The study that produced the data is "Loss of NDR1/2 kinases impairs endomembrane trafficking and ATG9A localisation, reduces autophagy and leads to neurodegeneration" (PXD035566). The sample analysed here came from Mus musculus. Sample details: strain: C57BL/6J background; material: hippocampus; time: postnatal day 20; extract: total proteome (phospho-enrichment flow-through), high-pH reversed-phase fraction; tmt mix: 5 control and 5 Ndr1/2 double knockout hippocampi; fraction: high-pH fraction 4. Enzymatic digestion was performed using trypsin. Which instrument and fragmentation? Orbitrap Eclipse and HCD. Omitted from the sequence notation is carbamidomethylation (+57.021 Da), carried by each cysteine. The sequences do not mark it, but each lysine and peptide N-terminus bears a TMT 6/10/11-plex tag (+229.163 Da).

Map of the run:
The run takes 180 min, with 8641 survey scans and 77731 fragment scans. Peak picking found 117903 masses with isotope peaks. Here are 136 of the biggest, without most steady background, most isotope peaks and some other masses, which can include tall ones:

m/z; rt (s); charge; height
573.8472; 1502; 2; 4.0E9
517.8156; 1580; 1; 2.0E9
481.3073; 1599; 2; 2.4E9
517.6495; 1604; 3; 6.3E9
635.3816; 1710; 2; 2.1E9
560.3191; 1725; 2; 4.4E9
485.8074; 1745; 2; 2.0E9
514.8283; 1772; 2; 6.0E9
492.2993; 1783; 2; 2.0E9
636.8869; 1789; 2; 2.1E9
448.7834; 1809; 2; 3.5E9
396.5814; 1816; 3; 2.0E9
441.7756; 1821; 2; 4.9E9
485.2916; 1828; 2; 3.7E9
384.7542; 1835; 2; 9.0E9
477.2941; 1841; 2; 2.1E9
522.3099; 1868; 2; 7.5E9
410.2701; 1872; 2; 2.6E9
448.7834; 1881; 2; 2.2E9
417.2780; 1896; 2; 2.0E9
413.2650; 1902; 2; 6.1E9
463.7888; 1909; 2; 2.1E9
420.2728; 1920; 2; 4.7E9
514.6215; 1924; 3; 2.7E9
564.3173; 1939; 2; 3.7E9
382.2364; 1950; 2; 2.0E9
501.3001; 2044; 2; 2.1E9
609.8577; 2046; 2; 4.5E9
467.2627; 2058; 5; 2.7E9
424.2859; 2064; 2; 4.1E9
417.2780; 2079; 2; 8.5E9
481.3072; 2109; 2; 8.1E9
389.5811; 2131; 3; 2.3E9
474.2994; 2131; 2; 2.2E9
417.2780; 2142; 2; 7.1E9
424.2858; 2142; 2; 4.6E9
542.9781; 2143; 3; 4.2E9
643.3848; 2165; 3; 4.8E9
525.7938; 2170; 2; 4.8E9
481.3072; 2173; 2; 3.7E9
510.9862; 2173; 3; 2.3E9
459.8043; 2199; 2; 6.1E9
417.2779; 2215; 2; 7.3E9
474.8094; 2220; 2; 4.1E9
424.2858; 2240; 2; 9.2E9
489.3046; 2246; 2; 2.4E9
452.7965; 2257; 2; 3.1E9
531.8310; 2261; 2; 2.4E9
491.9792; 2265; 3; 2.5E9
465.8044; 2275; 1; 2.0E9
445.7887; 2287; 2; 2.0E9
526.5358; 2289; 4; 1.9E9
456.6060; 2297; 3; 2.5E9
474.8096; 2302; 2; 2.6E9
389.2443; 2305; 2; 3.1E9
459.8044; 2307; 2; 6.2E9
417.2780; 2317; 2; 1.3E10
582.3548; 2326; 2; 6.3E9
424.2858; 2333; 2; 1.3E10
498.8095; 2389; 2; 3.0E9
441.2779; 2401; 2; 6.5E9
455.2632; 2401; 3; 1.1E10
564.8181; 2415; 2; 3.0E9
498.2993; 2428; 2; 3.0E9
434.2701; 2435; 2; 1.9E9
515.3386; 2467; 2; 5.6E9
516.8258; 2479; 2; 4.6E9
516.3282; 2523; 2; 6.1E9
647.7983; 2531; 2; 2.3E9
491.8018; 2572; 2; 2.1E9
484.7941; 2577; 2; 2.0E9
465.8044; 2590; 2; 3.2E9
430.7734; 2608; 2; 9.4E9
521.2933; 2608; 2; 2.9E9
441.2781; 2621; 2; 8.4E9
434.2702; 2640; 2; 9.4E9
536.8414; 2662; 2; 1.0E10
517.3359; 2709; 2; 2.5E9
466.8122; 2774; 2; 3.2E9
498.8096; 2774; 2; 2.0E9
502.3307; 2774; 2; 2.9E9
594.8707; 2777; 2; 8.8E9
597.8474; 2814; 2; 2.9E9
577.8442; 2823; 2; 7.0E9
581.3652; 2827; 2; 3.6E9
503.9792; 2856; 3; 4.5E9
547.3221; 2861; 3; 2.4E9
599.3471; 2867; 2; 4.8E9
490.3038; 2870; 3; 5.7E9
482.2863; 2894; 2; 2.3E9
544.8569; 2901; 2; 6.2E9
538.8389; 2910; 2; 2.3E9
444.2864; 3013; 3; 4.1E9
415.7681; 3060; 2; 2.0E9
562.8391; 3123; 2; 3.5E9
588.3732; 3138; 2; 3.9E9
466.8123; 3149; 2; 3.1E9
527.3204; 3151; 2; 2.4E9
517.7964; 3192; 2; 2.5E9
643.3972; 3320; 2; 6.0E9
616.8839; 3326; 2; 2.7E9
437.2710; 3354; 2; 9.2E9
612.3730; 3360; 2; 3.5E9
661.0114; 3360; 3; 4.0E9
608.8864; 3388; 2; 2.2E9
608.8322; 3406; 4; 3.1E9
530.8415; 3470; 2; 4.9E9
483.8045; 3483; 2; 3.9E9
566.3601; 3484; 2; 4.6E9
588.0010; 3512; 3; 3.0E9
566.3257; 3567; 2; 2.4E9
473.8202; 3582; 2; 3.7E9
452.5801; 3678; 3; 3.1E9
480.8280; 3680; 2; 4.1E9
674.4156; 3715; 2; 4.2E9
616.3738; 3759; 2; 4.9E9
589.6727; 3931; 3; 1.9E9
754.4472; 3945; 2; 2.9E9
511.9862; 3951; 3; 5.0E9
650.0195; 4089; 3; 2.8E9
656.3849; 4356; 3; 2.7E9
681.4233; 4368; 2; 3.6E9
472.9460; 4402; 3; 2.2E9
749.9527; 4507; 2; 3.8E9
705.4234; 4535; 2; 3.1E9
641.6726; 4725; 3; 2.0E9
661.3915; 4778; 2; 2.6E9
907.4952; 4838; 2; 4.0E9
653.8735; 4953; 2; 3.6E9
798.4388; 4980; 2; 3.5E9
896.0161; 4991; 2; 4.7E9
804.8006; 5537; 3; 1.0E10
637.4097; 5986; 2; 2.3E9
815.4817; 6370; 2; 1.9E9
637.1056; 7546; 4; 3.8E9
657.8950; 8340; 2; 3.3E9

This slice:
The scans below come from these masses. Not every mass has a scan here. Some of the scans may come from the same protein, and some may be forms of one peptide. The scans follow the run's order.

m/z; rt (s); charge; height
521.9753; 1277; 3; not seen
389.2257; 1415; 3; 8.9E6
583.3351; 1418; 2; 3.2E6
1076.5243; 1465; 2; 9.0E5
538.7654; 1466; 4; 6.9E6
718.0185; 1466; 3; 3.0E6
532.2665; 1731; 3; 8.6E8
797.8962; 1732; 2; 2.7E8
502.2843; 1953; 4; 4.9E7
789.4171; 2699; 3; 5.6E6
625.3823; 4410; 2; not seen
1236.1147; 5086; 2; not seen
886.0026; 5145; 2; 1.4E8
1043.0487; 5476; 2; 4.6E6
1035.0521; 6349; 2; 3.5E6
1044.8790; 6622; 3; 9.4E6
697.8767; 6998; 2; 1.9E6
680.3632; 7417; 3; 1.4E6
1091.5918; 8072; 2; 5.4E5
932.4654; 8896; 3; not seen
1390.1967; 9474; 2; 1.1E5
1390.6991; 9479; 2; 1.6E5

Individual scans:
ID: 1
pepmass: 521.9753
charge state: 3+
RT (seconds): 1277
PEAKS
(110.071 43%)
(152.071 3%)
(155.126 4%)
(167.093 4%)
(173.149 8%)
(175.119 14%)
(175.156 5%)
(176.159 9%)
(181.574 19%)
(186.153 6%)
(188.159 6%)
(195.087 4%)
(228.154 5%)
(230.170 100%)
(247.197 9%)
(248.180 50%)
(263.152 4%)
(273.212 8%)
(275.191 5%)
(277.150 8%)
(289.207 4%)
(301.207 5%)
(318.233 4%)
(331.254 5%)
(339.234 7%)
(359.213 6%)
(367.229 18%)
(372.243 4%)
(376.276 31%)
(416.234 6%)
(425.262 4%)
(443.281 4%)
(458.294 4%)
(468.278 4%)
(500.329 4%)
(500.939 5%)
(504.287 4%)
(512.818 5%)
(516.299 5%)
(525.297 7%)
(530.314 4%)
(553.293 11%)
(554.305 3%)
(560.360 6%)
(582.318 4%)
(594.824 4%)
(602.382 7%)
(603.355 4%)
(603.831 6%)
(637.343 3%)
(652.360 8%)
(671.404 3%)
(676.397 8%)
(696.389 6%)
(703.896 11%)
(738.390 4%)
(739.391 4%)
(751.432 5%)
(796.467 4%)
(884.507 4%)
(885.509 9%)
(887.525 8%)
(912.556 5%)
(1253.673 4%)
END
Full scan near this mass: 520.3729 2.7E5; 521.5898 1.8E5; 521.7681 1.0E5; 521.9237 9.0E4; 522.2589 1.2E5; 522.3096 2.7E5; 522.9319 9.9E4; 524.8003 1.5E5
Putative peptide: EGHVVGHSRK [70%]
Source protein: Sideroflexin-4 (Sfxn4, Q925N1), if the peptide is right
Identified fragments: 110.071 imm H | 230.170 intact tag | 277.150 b3(2+) | 359.213 b1 | 376.276 y1 | 416.234 b2 | 516.299 precursor-17(3+) | 525.297 a3 | 553.293 b3 | 594.824 b9(2+) | 602.382 y3-17 | 603.355 y9(2+) | 652.360 b4 | 751.432 b5 | 796.467 y5-17 | 912.556 y6

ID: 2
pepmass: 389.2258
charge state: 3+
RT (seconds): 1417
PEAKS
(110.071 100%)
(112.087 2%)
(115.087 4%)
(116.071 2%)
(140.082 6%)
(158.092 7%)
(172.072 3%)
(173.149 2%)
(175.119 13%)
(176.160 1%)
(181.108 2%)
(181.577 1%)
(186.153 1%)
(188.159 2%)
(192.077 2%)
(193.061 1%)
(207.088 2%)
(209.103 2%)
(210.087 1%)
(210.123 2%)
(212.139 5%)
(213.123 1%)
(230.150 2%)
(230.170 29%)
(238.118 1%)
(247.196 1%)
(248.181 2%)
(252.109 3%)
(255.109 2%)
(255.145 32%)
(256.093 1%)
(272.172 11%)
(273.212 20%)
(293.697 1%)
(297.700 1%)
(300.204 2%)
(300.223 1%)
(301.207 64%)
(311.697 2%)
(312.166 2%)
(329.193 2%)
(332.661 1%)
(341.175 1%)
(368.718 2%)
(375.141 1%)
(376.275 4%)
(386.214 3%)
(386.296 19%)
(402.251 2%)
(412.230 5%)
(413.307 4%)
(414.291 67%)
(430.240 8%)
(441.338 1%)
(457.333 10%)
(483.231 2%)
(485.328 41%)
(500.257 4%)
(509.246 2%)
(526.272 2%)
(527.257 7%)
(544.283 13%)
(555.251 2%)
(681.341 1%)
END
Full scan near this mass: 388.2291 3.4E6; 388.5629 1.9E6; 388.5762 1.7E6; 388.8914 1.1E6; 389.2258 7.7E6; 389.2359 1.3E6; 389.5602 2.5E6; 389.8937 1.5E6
Putative peptide: ALAHNGTPR [98%]
Source protein: Ras-related GTP-binding protein C (Rragc, Q99K70)
Identified fragments: 110.071 imm H | 112.087 imm R-17 | 158.092 y1-17 | 172.072 NG internal | 175.119 y1 | 181.108 AH-28 internal | 209.103 AH internal | 230.170 intact tag | 252.109 HN internal | 255.145 y2-17 | 272.172 y2 | 273.212 a1 | 301.207 b1 | 311.697 b4(2+) | 332.661 y6-17(2+) | 341.175 y6(2+) | 368.718 b5(2+) | 386.296 a2 | 412.230 y4-18 | 414.291 b2 | 430.240 y4 | 457.333 a3 | 485.328 b3 | 526.272 y5-18 | 527.257 y5-17 | 544.283 y5 | 681.341 y6

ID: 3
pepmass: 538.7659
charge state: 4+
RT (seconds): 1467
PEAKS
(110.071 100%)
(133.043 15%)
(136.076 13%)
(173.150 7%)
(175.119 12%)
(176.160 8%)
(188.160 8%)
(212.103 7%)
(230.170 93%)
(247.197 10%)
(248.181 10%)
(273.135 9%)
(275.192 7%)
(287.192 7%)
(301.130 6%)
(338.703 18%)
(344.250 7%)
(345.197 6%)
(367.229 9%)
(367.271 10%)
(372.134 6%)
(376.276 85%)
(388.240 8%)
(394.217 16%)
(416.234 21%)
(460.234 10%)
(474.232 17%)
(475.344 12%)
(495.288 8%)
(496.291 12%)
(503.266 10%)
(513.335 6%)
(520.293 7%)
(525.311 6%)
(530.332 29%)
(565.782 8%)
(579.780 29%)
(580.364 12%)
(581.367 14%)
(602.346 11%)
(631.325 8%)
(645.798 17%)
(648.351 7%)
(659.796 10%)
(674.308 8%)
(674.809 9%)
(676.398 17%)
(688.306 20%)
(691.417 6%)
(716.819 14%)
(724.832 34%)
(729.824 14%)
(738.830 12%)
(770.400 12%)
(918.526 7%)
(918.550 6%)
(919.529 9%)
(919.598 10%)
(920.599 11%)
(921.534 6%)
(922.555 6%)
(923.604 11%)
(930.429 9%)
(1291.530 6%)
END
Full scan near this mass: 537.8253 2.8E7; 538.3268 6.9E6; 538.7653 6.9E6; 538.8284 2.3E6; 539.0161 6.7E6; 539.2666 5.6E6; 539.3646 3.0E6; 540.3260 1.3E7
Putative peptide: GESQRCPNCGTHYK [99%]
Source protein: Cytochrome c oxidase subunit 5B, mitochondrial (Cox5b, P19536)
Identified fragments: 110.071 imm H | 133.043 imm C(cam) | 136.076 imm Y | 212.103 PN internal | 230.170 intact tag | 273.135 HY-28 internal | 287.192 b1 | 301.130 HY internal | 338.703 y3(2+) | 372.134 CPN internal | 376.276 y1 | 388.240 a2 | 394.217 b5(2+) | 416.234 b2 | 474.232 b6(2+) | 503.266 b3 | 579.780 b8(2+) | 631.325 b4 | 659.796 b9(2+) | 674.308 y9-18(2+) | 674.809 y9-17(2+) | 676.398 y3 | 688.306 b10(2+) | 729.824 b11-18(2+) | 738.830 b11(2+) | 770.400 b5-17 | 930.429 b6-17

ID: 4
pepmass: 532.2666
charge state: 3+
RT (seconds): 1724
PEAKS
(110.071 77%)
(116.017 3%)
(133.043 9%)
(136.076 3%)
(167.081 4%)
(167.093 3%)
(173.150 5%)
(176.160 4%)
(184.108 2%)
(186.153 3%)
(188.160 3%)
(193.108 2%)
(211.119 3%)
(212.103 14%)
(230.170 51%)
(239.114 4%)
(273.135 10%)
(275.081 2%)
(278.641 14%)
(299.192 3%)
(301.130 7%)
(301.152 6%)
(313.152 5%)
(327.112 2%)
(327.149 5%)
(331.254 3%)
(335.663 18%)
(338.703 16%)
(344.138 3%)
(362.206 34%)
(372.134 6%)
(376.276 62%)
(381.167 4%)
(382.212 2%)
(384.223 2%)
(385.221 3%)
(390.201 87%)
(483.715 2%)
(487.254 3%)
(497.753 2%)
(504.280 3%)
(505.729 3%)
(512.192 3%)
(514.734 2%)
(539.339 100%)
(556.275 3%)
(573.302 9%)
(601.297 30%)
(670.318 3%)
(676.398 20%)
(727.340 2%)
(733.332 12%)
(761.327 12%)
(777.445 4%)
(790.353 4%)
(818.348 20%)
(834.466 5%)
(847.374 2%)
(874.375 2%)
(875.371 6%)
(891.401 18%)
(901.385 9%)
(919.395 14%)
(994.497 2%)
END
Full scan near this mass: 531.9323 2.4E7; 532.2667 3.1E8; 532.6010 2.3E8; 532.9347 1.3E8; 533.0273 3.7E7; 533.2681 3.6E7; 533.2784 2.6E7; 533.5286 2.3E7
Relative to scan 3, this peptide measures about 557.26 Da lighter. Recurring here: that scan's y1, y3 and y3(2+).
Putative peptide: CPNCGTHYK [99%]
Source protein: Cytochrome c oxidase subunit 5B, mitochondrial (Cox5b, P19536)
Identified fragments: 110.071 imm H | 133.043 imm C(cam) | 136.076 imm Y | 184.108 PN-28 internal | 211.119 TH-28 internal | 212.103 PN internal | 230.170 intact tag | 239.114 TH internal | 273.135 HY-28 internal | 275.081 NC internal | 301.130 HY internal | 338.703 y3(2+) | 362.206 a1 | 372.134 PNC internal | 376.276 y1 | 390.201 b1 | 487.254 b2 | 497.753 y6(2+) | 539.339 y2 | 573.302 a3 | 601.297 b3 | 676.398 y3 | 733.332 a4 | 761.327 b4 | 777.445 y4 | 790.353 a5 | 818.348 b5 | 834.466 y5 | 891.401 a6 | 901.385 b6-18 | 919.395 b6 | 994.497 y6

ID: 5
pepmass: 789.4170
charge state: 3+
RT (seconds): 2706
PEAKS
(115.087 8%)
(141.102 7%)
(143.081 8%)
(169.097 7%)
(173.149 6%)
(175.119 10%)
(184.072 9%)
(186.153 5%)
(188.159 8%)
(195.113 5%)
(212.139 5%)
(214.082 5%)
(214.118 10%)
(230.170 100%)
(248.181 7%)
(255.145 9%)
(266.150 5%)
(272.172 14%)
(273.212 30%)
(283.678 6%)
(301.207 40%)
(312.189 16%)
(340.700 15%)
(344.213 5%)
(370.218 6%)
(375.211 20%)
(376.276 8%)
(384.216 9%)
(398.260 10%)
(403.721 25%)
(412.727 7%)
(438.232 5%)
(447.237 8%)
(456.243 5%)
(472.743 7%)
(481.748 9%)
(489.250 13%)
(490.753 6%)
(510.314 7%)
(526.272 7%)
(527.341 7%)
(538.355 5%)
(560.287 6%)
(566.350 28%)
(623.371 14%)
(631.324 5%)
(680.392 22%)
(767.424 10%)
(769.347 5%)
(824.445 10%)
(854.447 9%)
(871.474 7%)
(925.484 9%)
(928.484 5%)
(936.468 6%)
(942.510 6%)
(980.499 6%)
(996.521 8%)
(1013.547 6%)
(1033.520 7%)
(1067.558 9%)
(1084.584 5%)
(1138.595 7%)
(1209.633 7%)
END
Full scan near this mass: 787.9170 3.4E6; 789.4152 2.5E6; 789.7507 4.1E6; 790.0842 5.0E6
Putative peptide: APPAGGSGSSAAAAAAAGGTEVRPR [99%]
Source protein: Adenylate cyclase type 5 (Adcy5, P84309)
Identified fragments: 115.087 AA-28 internal | 141.102 PA-28 internal | 143.081 AA internal | 169.097 PA internal | 175.119 y1 | 195.113 PP internal | 214.118 AAA internal | 230.170 intact tag | 255.145 y2-17 | 266.150 PPA internal | 272.172 y2 | 273.212 a1 | 301.207 b1 | 370.218 y6-18(2+) | 398.260 b2 | 510.314 y4-17 | 527.341 y4 | 538.355 a4 | 566.350 b4 | 623.371 b5 | 680.392 b6 | 767.424 b7 | 824.445 b8 | 854.447 y8-17 | 871.474 y8 | 925.484 y9-17 | 936.468 y22(2+) | 942.510 y9 | 980.499 b10-18 | 996.521 y10-17 | 1013.547 y10 | 1033.520 y24(2+) | 1067.558 y11-17 | 1084.584 y11 | 1138.595 y12-17 | 1209.633 y13-17

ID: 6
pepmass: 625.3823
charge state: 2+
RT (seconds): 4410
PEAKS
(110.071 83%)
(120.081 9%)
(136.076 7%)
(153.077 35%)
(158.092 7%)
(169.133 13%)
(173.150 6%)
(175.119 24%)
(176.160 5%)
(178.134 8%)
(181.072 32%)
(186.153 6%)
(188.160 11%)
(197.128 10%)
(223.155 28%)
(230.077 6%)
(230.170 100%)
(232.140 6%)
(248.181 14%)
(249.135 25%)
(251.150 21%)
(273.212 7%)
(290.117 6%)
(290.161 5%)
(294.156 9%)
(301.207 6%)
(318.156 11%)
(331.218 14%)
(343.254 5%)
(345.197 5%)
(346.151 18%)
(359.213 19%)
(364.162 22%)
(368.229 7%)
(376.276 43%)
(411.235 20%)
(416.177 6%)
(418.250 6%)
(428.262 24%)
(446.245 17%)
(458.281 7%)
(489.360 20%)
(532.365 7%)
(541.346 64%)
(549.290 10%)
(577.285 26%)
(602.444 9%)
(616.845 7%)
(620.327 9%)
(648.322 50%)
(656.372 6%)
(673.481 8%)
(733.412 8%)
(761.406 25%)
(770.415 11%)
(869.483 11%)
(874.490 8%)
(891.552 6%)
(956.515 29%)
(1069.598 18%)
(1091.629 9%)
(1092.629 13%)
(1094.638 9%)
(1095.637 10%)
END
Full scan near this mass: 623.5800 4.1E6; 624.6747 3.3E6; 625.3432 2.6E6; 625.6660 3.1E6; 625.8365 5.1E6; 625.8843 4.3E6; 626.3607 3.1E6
Putative peptide: ESMAIIK [99%]
Source protein: Ras-related GTP-binding protein C (Rragc, Q99K70)
Identified fragments: 230.170 intact tag | 290.117 SMA internal | 331.218 a1 | 359.213 b1 | 376.276 y1 | 418.250 a2 | 446.245 b2 | 489.360 y2 | 549.290 a3 | 577.285 b3 | 602.444 y3 | 620.327 a4 | 648.322 b4 | 673.481 y4 | 733.412 a5 | 761.406 b5 | 874.490 b6 | 891.552 y6

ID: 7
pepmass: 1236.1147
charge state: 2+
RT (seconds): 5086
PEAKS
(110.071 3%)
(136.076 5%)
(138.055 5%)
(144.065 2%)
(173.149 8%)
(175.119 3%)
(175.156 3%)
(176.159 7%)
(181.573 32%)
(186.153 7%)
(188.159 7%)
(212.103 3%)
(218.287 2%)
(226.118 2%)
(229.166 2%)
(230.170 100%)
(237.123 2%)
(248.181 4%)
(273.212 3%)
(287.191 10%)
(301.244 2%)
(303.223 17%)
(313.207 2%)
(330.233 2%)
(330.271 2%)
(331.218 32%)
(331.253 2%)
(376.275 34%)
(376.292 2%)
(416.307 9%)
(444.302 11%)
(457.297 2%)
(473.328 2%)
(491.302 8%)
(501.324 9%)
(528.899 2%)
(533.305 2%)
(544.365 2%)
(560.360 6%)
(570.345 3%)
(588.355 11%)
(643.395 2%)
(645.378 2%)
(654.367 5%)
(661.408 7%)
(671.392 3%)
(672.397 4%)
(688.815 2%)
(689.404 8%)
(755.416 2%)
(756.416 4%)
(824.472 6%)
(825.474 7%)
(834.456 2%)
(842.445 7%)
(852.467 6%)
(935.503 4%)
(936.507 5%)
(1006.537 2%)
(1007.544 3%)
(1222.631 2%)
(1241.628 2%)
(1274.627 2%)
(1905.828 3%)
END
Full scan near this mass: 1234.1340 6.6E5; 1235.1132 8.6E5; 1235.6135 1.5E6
Putative peptide: TIGSTYM(+15.99)AASGLNDSTYDK isolated at M+2 [99%]
Source protein: Adenylate cyclase type 5 (Adcy5, P84309)
Identified fragments: 136.076 imm Y | 230.170 intact tag | 303.223 a1 | 331.218 b1 | 376.275 y1 | 416.307 a2 | 444.302 b2 | 473.328 a3 | 491.302 y2 | 501.324 b3 | 560.360 a4 | 570.345 b4-18 | 588.355 b4 | 654.367 y3 | 661.408 a5 | 671.392 b5-18 | 672.397 b5-18+i | 689.404 b5 | 755.416 y4 | 756.416 y4+i | 824.472 a6 | 825.474 a6+i | 834.456 b6-18 | 842.445 y5 | 852.467 b6 | 935.503 b7-64 | 936.507 b7-64+i | 1006.537 b8-64 | 1007.544 b8-64+i | 1241.628 y9

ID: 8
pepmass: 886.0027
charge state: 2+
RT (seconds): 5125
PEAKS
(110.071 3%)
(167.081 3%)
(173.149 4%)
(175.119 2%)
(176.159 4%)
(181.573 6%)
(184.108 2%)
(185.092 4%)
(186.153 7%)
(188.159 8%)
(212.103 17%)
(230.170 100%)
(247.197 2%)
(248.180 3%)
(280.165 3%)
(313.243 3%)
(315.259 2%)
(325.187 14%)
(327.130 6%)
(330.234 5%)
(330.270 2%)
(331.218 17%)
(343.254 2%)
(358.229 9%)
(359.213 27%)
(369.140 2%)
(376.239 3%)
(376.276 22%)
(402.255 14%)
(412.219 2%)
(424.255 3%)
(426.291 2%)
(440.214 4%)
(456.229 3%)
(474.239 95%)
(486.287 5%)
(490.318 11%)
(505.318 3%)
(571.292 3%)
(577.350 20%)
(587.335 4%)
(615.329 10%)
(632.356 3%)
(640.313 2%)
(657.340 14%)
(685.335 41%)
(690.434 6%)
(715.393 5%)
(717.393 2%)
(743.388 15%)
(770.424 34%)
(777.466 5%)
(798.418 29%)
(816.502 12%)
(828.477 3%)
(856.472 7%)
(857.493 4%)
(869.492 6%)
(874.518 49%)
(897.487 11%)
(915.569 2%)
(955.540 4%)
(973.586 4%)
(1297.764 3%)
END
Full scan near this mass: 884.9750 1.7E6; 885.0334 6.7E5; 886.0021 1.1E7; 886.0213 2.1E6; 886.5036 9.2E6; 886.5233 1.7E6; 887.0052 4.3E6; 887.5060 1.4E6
Putative peptide: EDPNLVPSISNK [99%]
Source protein: Cytochrome c oxidase subunit 5B, mitochondrial (Cox5b, P19536)
Identified fragments: 167.081 PS-18 internal | 184.108 PN-28 internal | 185.092 PS internal | 212.103 PN internal | 230.170 intact tag | 325.187 PNL internal | 327.130 DPN internal | 331.218 a1 | 359.213 b1 | 376.276 y1 | 424.255 PNLV internal | 440.214 DPNL internal | 456.229 b2-18 | 474.239 b2 | 490.318 y2 | 571.292 b3 | 577.350 y3 | 657.340 a4 | 685.335 b4 | 690.434 y4 | 770.424 a5 | 777.466 y5 | 798.418 b5 | 857.493 y6-17 | 869.492 a6 | 874.518 y6 | 897.487 b6 | 973.586 y7 | 1297.764 y10

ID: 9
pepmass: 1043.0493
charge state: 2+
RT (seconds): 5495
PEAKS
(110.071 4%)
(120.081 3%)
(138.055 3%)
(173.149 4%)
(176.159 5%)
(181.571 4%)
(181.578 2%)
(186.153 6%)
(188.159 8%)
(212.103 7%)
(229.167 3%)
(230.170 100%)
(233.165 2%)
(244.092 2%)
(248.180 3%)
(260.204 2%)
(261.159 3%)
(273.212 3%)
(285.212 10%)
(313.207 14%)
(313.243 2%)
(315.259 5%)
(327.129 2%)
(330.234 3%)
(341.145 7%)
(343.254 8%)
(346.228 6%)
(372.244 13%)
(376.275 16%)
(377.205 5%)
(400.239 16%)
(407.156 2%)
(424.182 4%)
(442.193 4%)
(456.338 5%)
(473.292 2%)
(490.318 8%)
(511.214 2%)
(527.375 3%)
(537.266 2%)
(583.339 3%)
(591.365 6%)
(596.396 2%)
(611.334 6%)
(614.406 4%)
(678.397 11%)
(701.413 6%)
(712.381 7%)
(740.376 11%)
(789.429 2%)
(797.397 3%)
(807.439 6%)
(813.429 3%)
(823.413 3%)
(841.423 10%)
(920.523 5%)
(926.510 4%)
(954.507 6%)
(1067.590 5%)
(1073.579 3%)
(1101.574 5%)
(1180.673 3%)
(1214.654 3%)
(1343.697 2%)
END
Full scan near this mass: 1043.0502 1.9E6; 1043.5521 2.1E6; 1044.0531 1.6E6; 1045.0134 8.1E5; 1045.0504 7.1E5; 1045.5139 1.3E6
Putative peptide: M(+15.99)SPNETLFLESTNK [99%]
Source protein: Ras-related GTP-binding protein C (Rragc, Q99K70)
Identified fragments: 120.081 imm F | 230.170 intact tag | 376.275 y1 | 377.205 b1 | 400.239 b2-64 | 473.292 y2-17 | 490.318 y2 | 591.365 y3 | 611.334 b4-64 | 678.397 y4 | 740.376 b5-64 | 789.429 y5-18 | 807.439 y5 | 841.423 b6-64 | 920.523 y6 | 954.507 b7-64 | 1067.590 y7 | 1101.574 b8-64 | 1180.673 y8 | 1214.654 b9-64 | 1343.697 b10-64

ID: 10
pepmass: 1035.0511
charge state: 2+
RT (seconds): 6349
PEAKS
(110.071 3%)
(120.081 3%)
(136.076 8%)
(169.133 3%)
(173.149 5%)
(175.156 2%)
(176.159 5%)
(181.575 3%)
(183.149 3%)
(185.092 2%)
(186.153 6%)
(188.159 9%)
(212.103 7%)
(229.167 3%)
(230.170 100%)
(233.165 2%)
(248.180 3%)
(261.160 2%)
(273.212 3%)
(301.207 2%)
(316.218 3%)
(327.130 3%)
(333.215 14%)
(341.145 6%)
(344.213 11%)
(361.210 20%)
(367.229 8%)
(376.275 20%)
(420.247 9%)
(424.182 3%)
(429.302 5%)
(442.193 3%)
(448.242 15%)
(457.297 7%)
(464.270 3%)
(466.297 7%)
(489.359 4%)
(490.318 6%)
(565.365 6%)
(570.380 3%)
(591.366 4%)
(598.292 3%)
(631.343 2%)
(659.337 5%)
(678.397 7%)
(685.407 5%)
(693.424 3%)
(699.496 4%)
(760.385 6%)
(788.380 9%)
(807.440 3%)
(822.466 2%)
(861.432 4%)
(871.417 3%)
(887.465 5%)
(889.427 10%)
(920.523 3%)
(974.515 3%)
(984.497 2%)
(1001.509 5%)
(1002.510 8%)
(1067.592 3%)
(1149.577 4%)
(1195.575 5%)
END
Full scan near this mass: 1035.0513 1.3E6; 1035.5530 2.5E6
Against scan 9, this peptide measures about 16.00 Da lighter. The peaks in common include scan 9's y1, y2, y3, y4, y5, y6 and y7. Moved by the same mass: scan 9's b1 to 361.210.
Putative peptide: MSPNETLFLESTNK [99%]
Source protein: Ras-related GTP-binding protein C (Rragc, Q99K70)
Identified fragments: 120.081 imm F | 230.170 intact tag | 333.215 a1 | 341.145 PNE internal | 361.210 b1 | 376.275 y1 | 420.247 a2 | 442.193 PNET internal | 448.242 b2 | 490.318 y2 | 591.366 y3 | 631.343 a4 | 659.337 b4 | 678.397 y4 | 760.385 a5 | 788.380 b5 | 807.440 y5 | 861.432 a6 | 871.417 b6-18 | 889.427 b6 | 920.523 y6 | 974.515 a7 | 984.497 b7-18 | 1002.510 b7 | 1067.592 y7 | 1149.577 b8
Looks chimeric with: NILDSDNYSPIPVTSEETYKK/3 at m/z 1034.23, with 457.297 b2 | 570.380 b3 | 685.407 b4 | 887.465 b6 | 1001.509 b7

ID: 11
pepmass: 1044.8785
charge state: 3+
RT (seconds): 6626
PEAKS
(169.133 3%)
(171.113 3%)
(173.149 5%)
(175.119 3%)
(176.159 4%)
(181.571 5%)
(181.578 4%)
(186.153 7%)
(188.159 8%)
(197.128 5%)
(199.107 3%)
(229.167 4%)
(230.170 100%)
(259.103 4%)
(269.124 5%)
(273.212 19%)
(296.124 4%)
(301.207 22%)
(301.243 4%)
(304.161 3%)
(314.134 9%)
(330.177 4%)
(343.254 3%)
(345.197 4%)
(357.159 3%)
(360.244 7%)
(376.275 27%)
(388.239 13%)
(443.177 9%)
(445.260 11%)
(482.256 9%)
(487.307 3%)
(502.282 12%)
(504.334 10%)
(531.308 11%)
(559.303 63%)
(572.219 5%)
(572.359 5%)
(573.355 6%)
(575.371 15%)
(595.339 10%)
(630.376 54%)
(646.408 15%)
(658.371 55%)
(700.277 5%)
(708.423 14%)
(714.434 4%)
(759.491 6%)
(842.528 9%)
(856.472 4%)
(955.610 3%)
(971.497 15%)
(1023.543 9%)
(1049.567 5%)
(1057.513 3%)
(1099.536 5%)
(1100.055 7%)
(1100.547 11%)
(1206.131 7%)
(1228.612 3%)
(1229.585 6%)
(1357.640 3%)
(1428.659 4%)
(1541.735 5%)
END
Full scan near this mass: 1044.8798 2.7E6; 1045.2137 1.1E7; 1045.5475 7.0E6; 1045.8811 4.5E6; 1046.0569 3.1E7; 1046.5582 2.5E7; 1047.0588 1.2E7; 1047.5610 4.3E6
Putative peptide: ASGGGVPTDEEQATGLEREIM(+15.99)IAAQK [99%]
Source protein: Cytochrome c oxidase subunit 5B, mitochondrial (Cox5b, P19536)
Identified fragments: 169.133 VP-28 internal | 171.113 GL internal | 197.128 VP internal | 199.107 PT internal | 230.170 intact tag | 259.103 SGGG internal | 273.212 a1 | 296.124 PTD-18 internal | 301.207 b1 | 314.134 PTD internal | 360.244 a2 | 376.275 y1 | 388.239 b2 | 443.177 PTDE internal | 445.260 b3 | 487.307 y2-17 | 502.282 b4 | 504.334 y2 | 531.308 a5 | 559.303 b5 | 572.219 PTDEE internal | 575.371 y3 | 630.376 a6 | 646.408 y4 | 658.371 b6 | 700.277 PTDEEQ internal | 759.491 y5 | 842.528 y6-64 | 856.472 b8 | 955.610 y7-64 | 971.497 b9 | 1023.543 precursor-64(3+) | 1057.513 b19(2+) | 1100.547 b10 | 1229.585 b11 | 1357.640 b12

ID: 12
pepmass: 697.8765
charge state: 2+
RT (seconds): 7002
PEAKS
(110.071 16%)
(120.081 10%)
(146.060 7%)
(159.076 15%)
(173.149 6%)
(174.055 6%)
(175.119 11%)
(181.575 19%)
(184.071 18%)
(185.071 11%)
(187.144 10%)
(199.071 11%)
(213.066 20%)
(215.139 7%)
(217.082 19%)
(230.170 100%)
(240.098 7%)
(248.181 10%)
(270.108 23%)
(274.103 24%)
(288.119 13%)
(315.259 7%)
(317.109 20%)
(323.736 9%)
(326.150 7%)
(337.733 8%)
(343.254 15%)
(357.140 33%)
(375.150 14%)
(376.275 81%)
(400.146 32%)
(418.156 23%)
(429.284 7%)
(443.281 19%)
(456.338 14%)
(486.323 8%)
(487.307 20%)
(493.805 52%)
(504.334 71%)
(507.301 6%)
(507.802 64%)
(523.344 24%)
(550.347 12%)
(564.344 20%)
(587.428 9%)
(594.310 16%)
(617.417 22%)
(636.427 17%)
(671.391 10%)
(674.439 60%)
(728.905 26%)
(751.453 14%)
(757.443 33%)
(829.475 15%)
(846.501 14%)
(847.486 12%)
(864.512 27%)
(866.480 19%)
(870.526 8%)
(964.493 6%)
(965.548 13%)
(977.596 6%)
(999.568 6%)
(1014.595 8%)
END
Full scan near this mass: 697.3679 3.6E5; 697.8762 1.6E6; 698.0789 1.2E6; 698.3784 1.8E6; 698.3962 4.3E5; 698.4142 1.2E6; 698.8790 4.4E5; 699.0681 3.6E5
Putative peptide: none found
Seems to contain ions of: KSPNELVDDLFK/3 at m/z 698.08, with 376.275 y1 | 523.344 y2 | 636.427 y3 | 751.453 y4 | 866.480 y5 | 965.548 y6 | 1014.595 b5

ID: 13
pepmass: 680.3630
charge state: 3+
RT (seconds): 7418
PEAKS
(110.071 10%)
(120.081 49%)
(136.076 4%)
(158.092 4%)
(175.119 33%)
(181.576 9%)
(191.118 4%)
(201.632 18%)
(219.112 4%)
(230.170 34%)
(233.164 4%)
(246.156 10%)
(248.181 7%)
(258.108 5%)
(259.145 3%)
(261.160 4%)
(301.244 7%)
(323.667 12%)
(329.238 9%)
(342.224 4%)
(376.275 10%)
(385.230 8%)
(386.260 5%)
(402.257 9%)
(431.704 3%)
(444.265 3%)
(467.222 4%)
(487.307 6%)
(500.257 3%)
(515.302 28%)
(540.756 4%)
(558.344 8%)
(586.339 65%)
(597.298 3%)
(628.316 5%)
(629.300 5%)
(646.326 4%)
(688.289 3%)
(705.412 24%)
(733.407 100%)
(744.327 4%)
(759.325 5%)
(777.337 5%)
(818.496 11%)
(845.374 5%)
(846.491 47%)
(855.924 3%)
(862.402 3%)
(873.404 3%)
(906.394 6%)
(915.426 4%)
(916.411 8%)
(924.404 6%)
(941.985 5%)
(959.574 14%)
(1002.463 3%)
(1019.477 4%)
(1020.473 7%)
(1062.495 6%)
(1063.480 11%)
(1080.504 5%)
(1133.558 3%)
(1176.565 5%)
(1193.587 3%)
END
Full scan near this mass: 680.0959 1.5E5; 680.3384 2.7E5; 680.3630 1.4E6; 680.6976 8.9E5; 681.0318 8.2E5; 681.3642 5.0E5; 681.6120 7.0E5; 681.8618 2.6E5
Putative peptide: VGEAFIIFATDEDARR [99%]
Source protein: RNA-binding protein 12B-A (Rbm12b1, Q80YR9) (or a close relative)
Identified fragments: 120.081 imm F | 158.092 y1-17 | 175.119 y1 | 191.118 AF-28 internal | 201.632 y3(2+) | 219.112 AF internal | 230.170 intact tag | 233.164 FI-28 internal | 258.108 GEA internal | 259.145 y4(2+) | 261.160 FI internal | 301.244 a1 | 323.667 y5(2+) | 329.238 b1 | 385.230 y3-17 | 386.260 b2 | 402.257 y3 | 431.704 y7(2+) | 467.222 y8(2+) | 487.307 a3 | 500.257 y4-17 | 515.302 b3 | 540.756 y9(2+) | 558.344 a4 | 586.339 b4 | 597.298 y10(2+) | 628.316 y5-18 | 629.300 y5-17 | 646.326 y5 | 705.412 a5 | 733.407 b5 | 744.327 y6-17 | 818.496 a6 | 845.374 y7-17 | 846.491 b6 | 855.924 y15(2+) | 862.402 y7 | 915.426 y8-18 | 916.411 y8-17 | 959.574 b7 | 1062.495 y9-18 | 1063.480 y9-17 | 1080.504 y9 | 1176.565 y10-17 | 1193.587 y10

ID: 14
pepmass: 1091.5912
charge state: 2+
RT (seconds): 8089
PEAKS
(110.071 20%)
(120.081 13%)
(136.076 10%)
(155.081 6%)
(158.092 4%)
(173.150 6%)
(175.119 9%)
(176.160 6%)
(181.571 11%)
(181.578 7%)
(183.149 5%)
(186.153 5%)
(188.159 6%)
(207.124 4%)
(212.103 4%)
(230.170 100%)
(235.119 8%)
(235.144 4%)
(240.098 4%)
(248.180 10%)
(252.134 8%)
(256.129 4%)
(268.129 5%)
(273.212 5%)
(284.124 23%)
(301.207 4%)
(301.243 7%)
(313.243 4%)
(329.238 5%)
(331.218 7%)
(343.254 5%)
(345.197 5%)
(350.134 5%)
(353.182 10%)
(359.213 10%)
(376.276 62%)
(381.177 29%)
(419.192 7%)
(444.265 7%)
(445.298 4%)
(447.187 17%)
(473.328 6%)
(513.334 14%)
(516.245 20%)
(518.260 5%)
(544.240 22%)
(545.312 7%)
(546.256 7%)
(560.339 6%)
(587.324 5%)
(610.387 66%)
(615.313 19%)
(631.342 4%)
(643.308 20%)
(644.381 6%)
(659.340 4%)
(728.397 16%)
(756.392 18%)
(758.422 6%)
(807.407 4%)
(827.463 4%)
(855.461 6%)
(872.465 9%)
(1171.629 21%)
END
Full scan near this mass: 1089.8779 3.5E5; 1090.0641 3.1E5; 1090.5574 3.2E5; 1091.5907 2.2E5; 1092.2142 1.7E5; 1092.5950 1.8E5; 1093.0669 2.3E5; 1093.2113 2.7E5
Putative peptide: not identified

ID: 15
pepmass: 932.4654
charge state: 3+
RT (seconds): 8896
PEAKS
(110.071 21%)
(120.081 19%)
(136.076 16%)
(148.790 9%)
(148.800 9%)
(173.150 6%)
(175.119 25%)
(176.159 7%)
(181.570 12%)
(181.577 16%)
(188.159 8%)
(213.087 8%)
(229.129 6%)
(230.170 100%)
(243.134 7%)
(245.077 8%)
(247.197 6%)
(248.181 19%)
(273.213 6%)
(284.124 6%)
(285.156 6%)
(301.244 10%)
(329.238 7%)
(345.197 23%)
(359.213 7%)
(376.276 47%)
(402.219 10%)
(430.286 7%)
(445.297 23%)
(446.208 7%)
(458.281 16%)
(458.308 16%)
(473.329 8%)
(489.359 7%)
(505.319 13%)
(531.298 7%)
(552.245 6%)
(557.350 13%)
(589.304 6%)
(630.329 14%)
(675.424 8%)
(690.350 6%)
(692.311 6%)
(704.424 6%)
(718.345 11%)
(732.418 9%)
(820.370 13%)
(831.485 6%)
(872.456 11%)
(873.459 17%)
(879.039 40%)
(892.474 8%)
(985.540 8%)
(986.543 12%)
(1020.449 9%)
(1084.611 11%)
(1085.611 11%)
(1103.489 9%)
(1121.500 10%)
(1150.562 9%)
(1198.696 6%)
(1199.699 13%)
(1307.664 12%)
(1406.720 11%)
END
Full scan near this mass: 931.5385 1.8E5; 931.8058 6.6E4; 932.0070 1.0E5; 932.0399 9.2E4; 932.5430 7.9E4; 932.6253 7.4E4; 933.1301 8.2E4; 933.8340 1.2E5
Putative peptide: M(+15.99)AEDQAETIANLIEECGGLEK [90%]
Source protein: Importin subunit alpha-3 (Kpna4, O35343)
Identified fragments: 230.170 intact tag | 376.276 y1 | 505.319 y2 | 675.424 y4 | 692.311 b4 | 820.370 b5 | 892.474 y6 | 1020.449 b7 | 1103.489 b8-18 | 1121.500 b8 | 1150.562 y8

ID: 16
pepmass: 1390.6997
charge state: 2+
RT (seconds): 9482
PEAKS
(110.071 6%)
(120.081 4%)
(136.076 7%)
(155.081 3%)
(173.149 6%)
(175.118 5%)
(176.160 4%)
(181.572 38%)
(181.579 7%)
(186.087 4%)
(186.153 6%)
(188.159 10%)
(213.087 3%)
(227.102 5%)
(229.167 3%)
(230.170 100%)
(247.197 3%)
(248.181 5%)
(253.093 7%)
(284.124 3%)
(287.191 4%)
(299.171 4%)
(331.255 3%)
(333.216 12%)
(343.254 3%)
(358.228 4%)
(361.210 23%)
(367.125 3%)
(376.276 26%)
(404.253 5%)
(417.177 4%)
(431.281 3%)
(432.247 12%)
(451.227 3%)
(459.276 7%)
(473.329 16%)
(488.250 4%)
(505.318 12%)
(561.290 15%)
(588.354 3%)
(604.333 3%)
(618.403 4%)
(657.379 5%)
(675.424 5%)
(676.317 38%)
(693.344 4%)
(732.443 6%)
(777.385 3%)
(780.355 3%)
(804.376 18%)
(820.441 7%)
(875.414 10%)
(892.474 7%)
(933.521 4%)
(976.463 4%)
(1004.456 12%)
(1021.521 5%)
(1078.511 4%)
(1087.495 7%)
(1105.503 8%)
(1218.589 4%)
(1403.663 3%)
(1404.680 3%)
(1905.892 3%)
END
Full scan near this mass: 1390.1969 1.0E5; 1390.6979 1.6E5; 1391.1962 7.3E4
Putative peptide: MAEDQAETIANLIEECGGLEK isolated at M+1 [99%]
Source protein: Importin subunit alpha-3 (Kpna4, O35343)
Identified fragments: 186.087 AN internal | 230.170 intact tag | 299.171 IAN internal | 333.216 a1 | 361.210 b1 | 376.276 y1 | 404.253 a2 | 432.247 b2 | 505.318 y2 | 561.290 b3 | 618.403 y3 | 675.424 y4 | 676.317 b4 | 732.443 y5 | 804.376 b5 | 875.414 b6 | 892.474 y6 | 976.463 a7 | 1004.456 b7 | 1021.521 y7 | 1087.495 b8-18 | 1105.503 b8 | 1218.589 b9 | 1403.663 b11

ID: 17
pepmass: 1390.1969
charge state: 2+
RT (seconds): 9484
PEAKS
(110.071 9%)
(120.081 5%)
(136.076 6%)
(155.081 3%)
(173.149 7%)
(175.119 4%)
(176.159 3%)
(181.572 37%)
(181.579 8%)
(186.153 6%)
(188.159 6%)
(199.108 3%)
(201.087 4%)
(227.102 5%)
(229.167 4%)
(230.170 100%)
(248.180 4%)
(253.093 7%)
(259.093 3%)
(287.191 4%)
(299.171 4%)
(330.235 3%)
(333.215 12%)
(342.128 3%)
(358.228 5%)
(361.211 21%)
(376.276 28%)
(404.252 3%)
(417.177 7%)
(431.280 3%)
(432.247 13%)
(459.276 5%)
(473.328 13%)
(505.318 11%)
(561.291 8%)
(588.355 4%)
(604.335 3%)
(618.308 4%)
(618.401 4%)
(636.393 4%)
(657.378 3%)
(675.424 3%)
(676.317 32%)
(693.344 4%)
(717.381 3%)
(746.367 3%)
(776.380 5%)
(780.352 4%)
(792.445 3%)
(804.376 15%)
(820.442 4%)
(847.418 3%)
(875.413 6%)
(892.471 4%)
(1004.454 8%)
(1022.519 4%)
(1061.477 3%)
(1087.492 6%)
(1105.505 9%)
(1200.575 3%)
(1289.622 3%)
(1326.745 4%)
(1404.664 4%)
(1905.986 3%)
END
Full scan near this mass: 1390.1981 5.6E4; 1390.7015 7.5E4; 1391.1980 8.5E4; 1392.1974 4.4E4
Compared with scan 15, the neutral mass is about 16.00 Da lighter. The peaks in common include scan 15's y1, y2, y4 and y6. Moved by the same mass: scan 15's b4 to 676.317, b5 to 804.376, b7 to 1004.454, b8 to 1105.505.
Putative peptide: MAEDQAETIANLIEECGGLEK [99%]
Source protein: Importin subunit alpha-3 (Kpna4, O35343)
Identified fragments: 230.170 intact tag | 299.171 IAN internal | 333.215 a1 | 361.211 b1 | 376.276 y1 | 404.252 a2 | 432.247 b2 | 505.318 y2 | 561.291 b3 | 618.401 y3 | 675.424 y4 | 676.317 b4 | 776.380 a5 | 804.376 b5 | 847.418 a6 | 875.413 b6 | 892.471 y6 | 1004.454 b7 | 1087.492 b8-18 | 1105.505 b8 | 1200.575 b9-18 | 1289.622 b10

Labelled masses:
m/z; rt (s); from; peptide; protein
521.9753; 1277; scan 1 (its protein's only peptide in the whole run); EGHVVGHSRK (uncertain); Sfxn4, if the peptide is right (rests on one peptide)
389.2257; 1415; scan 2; ALAHNGTPR; Rragc
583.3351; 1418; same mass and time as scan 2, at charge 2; ALAHNGTPR; Rragc
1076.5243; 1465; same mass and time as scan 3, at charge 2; GESQRCPNCGTHYK; Cox5b
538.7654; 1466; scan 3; GESQRCPNCGTHYK; Cox5b
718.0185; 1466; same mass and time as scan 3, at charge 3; GESQRCPNCGTHYK; Cox5b
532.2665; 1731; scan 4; CPNCGTHYK; Cox5b
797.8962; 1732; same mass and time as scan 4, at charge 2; CPNCGTHYK; Cox5b
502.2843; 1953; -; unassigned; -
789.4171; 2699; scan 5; APPAGGSGSSAAAAAAAGGTEVRPR; Adcy5
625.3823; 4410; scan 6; ESMAIIK; Rragc
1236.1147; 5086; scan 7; TIGSTYM(+15.99)AASGLNDSTYDK isolated at M+2; Adcy5
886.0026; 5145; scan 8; EDPNLVPSISNK; Cox5b
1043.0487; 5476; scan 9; M(+15.99)SPNETLFLESTNK; Rragc
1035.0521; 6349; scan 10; MSPNETLFLESTNK; Rragc
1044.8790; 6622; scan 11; ASGGGVPTDEEQATGLEREIM(+15.99)IAAQK; Cox5b
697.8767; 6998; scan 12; unassigned; -
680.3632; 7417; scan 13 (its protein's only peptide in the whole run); VGEAFIIFATDEDARR; Rbm12b1 (or a close relative) (rests on one peptide)
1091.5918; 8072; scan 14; unassigned; -
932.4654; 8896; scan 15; M(+15.99)AEDQAETIANLIEECGGLEK; Kpna4
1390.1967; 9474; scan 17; MAEDQAETIANLIEECGGLEK; Kpna4
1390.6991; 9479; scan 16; MAEDQAETIANLIEECGGLEK isolated at M+1; Kpna4

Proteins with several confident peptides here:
- Scans 2, 6, 9 and 10: 3 peptides of Ras-related GTP-binding protein C (Rragc, Q99K70). These scans cover residues 84-97, 312-318 and 387-395 of its 398 residues.
- Scans 3, 4, 8 and 11: 4 peptides of Cytochrome c oxidase subunit 5B, mitochondrial (Cox5b, P19536). These scans cover residues 31-56, 74-85 and 107-120 of its 128 residues.
- Scans 5 and 7: 2 peptides of Adenylate cyclase type 5 (Adcy5, P84309). These scans cover residues 131-155 and 1125-1143 of its 1262 residues.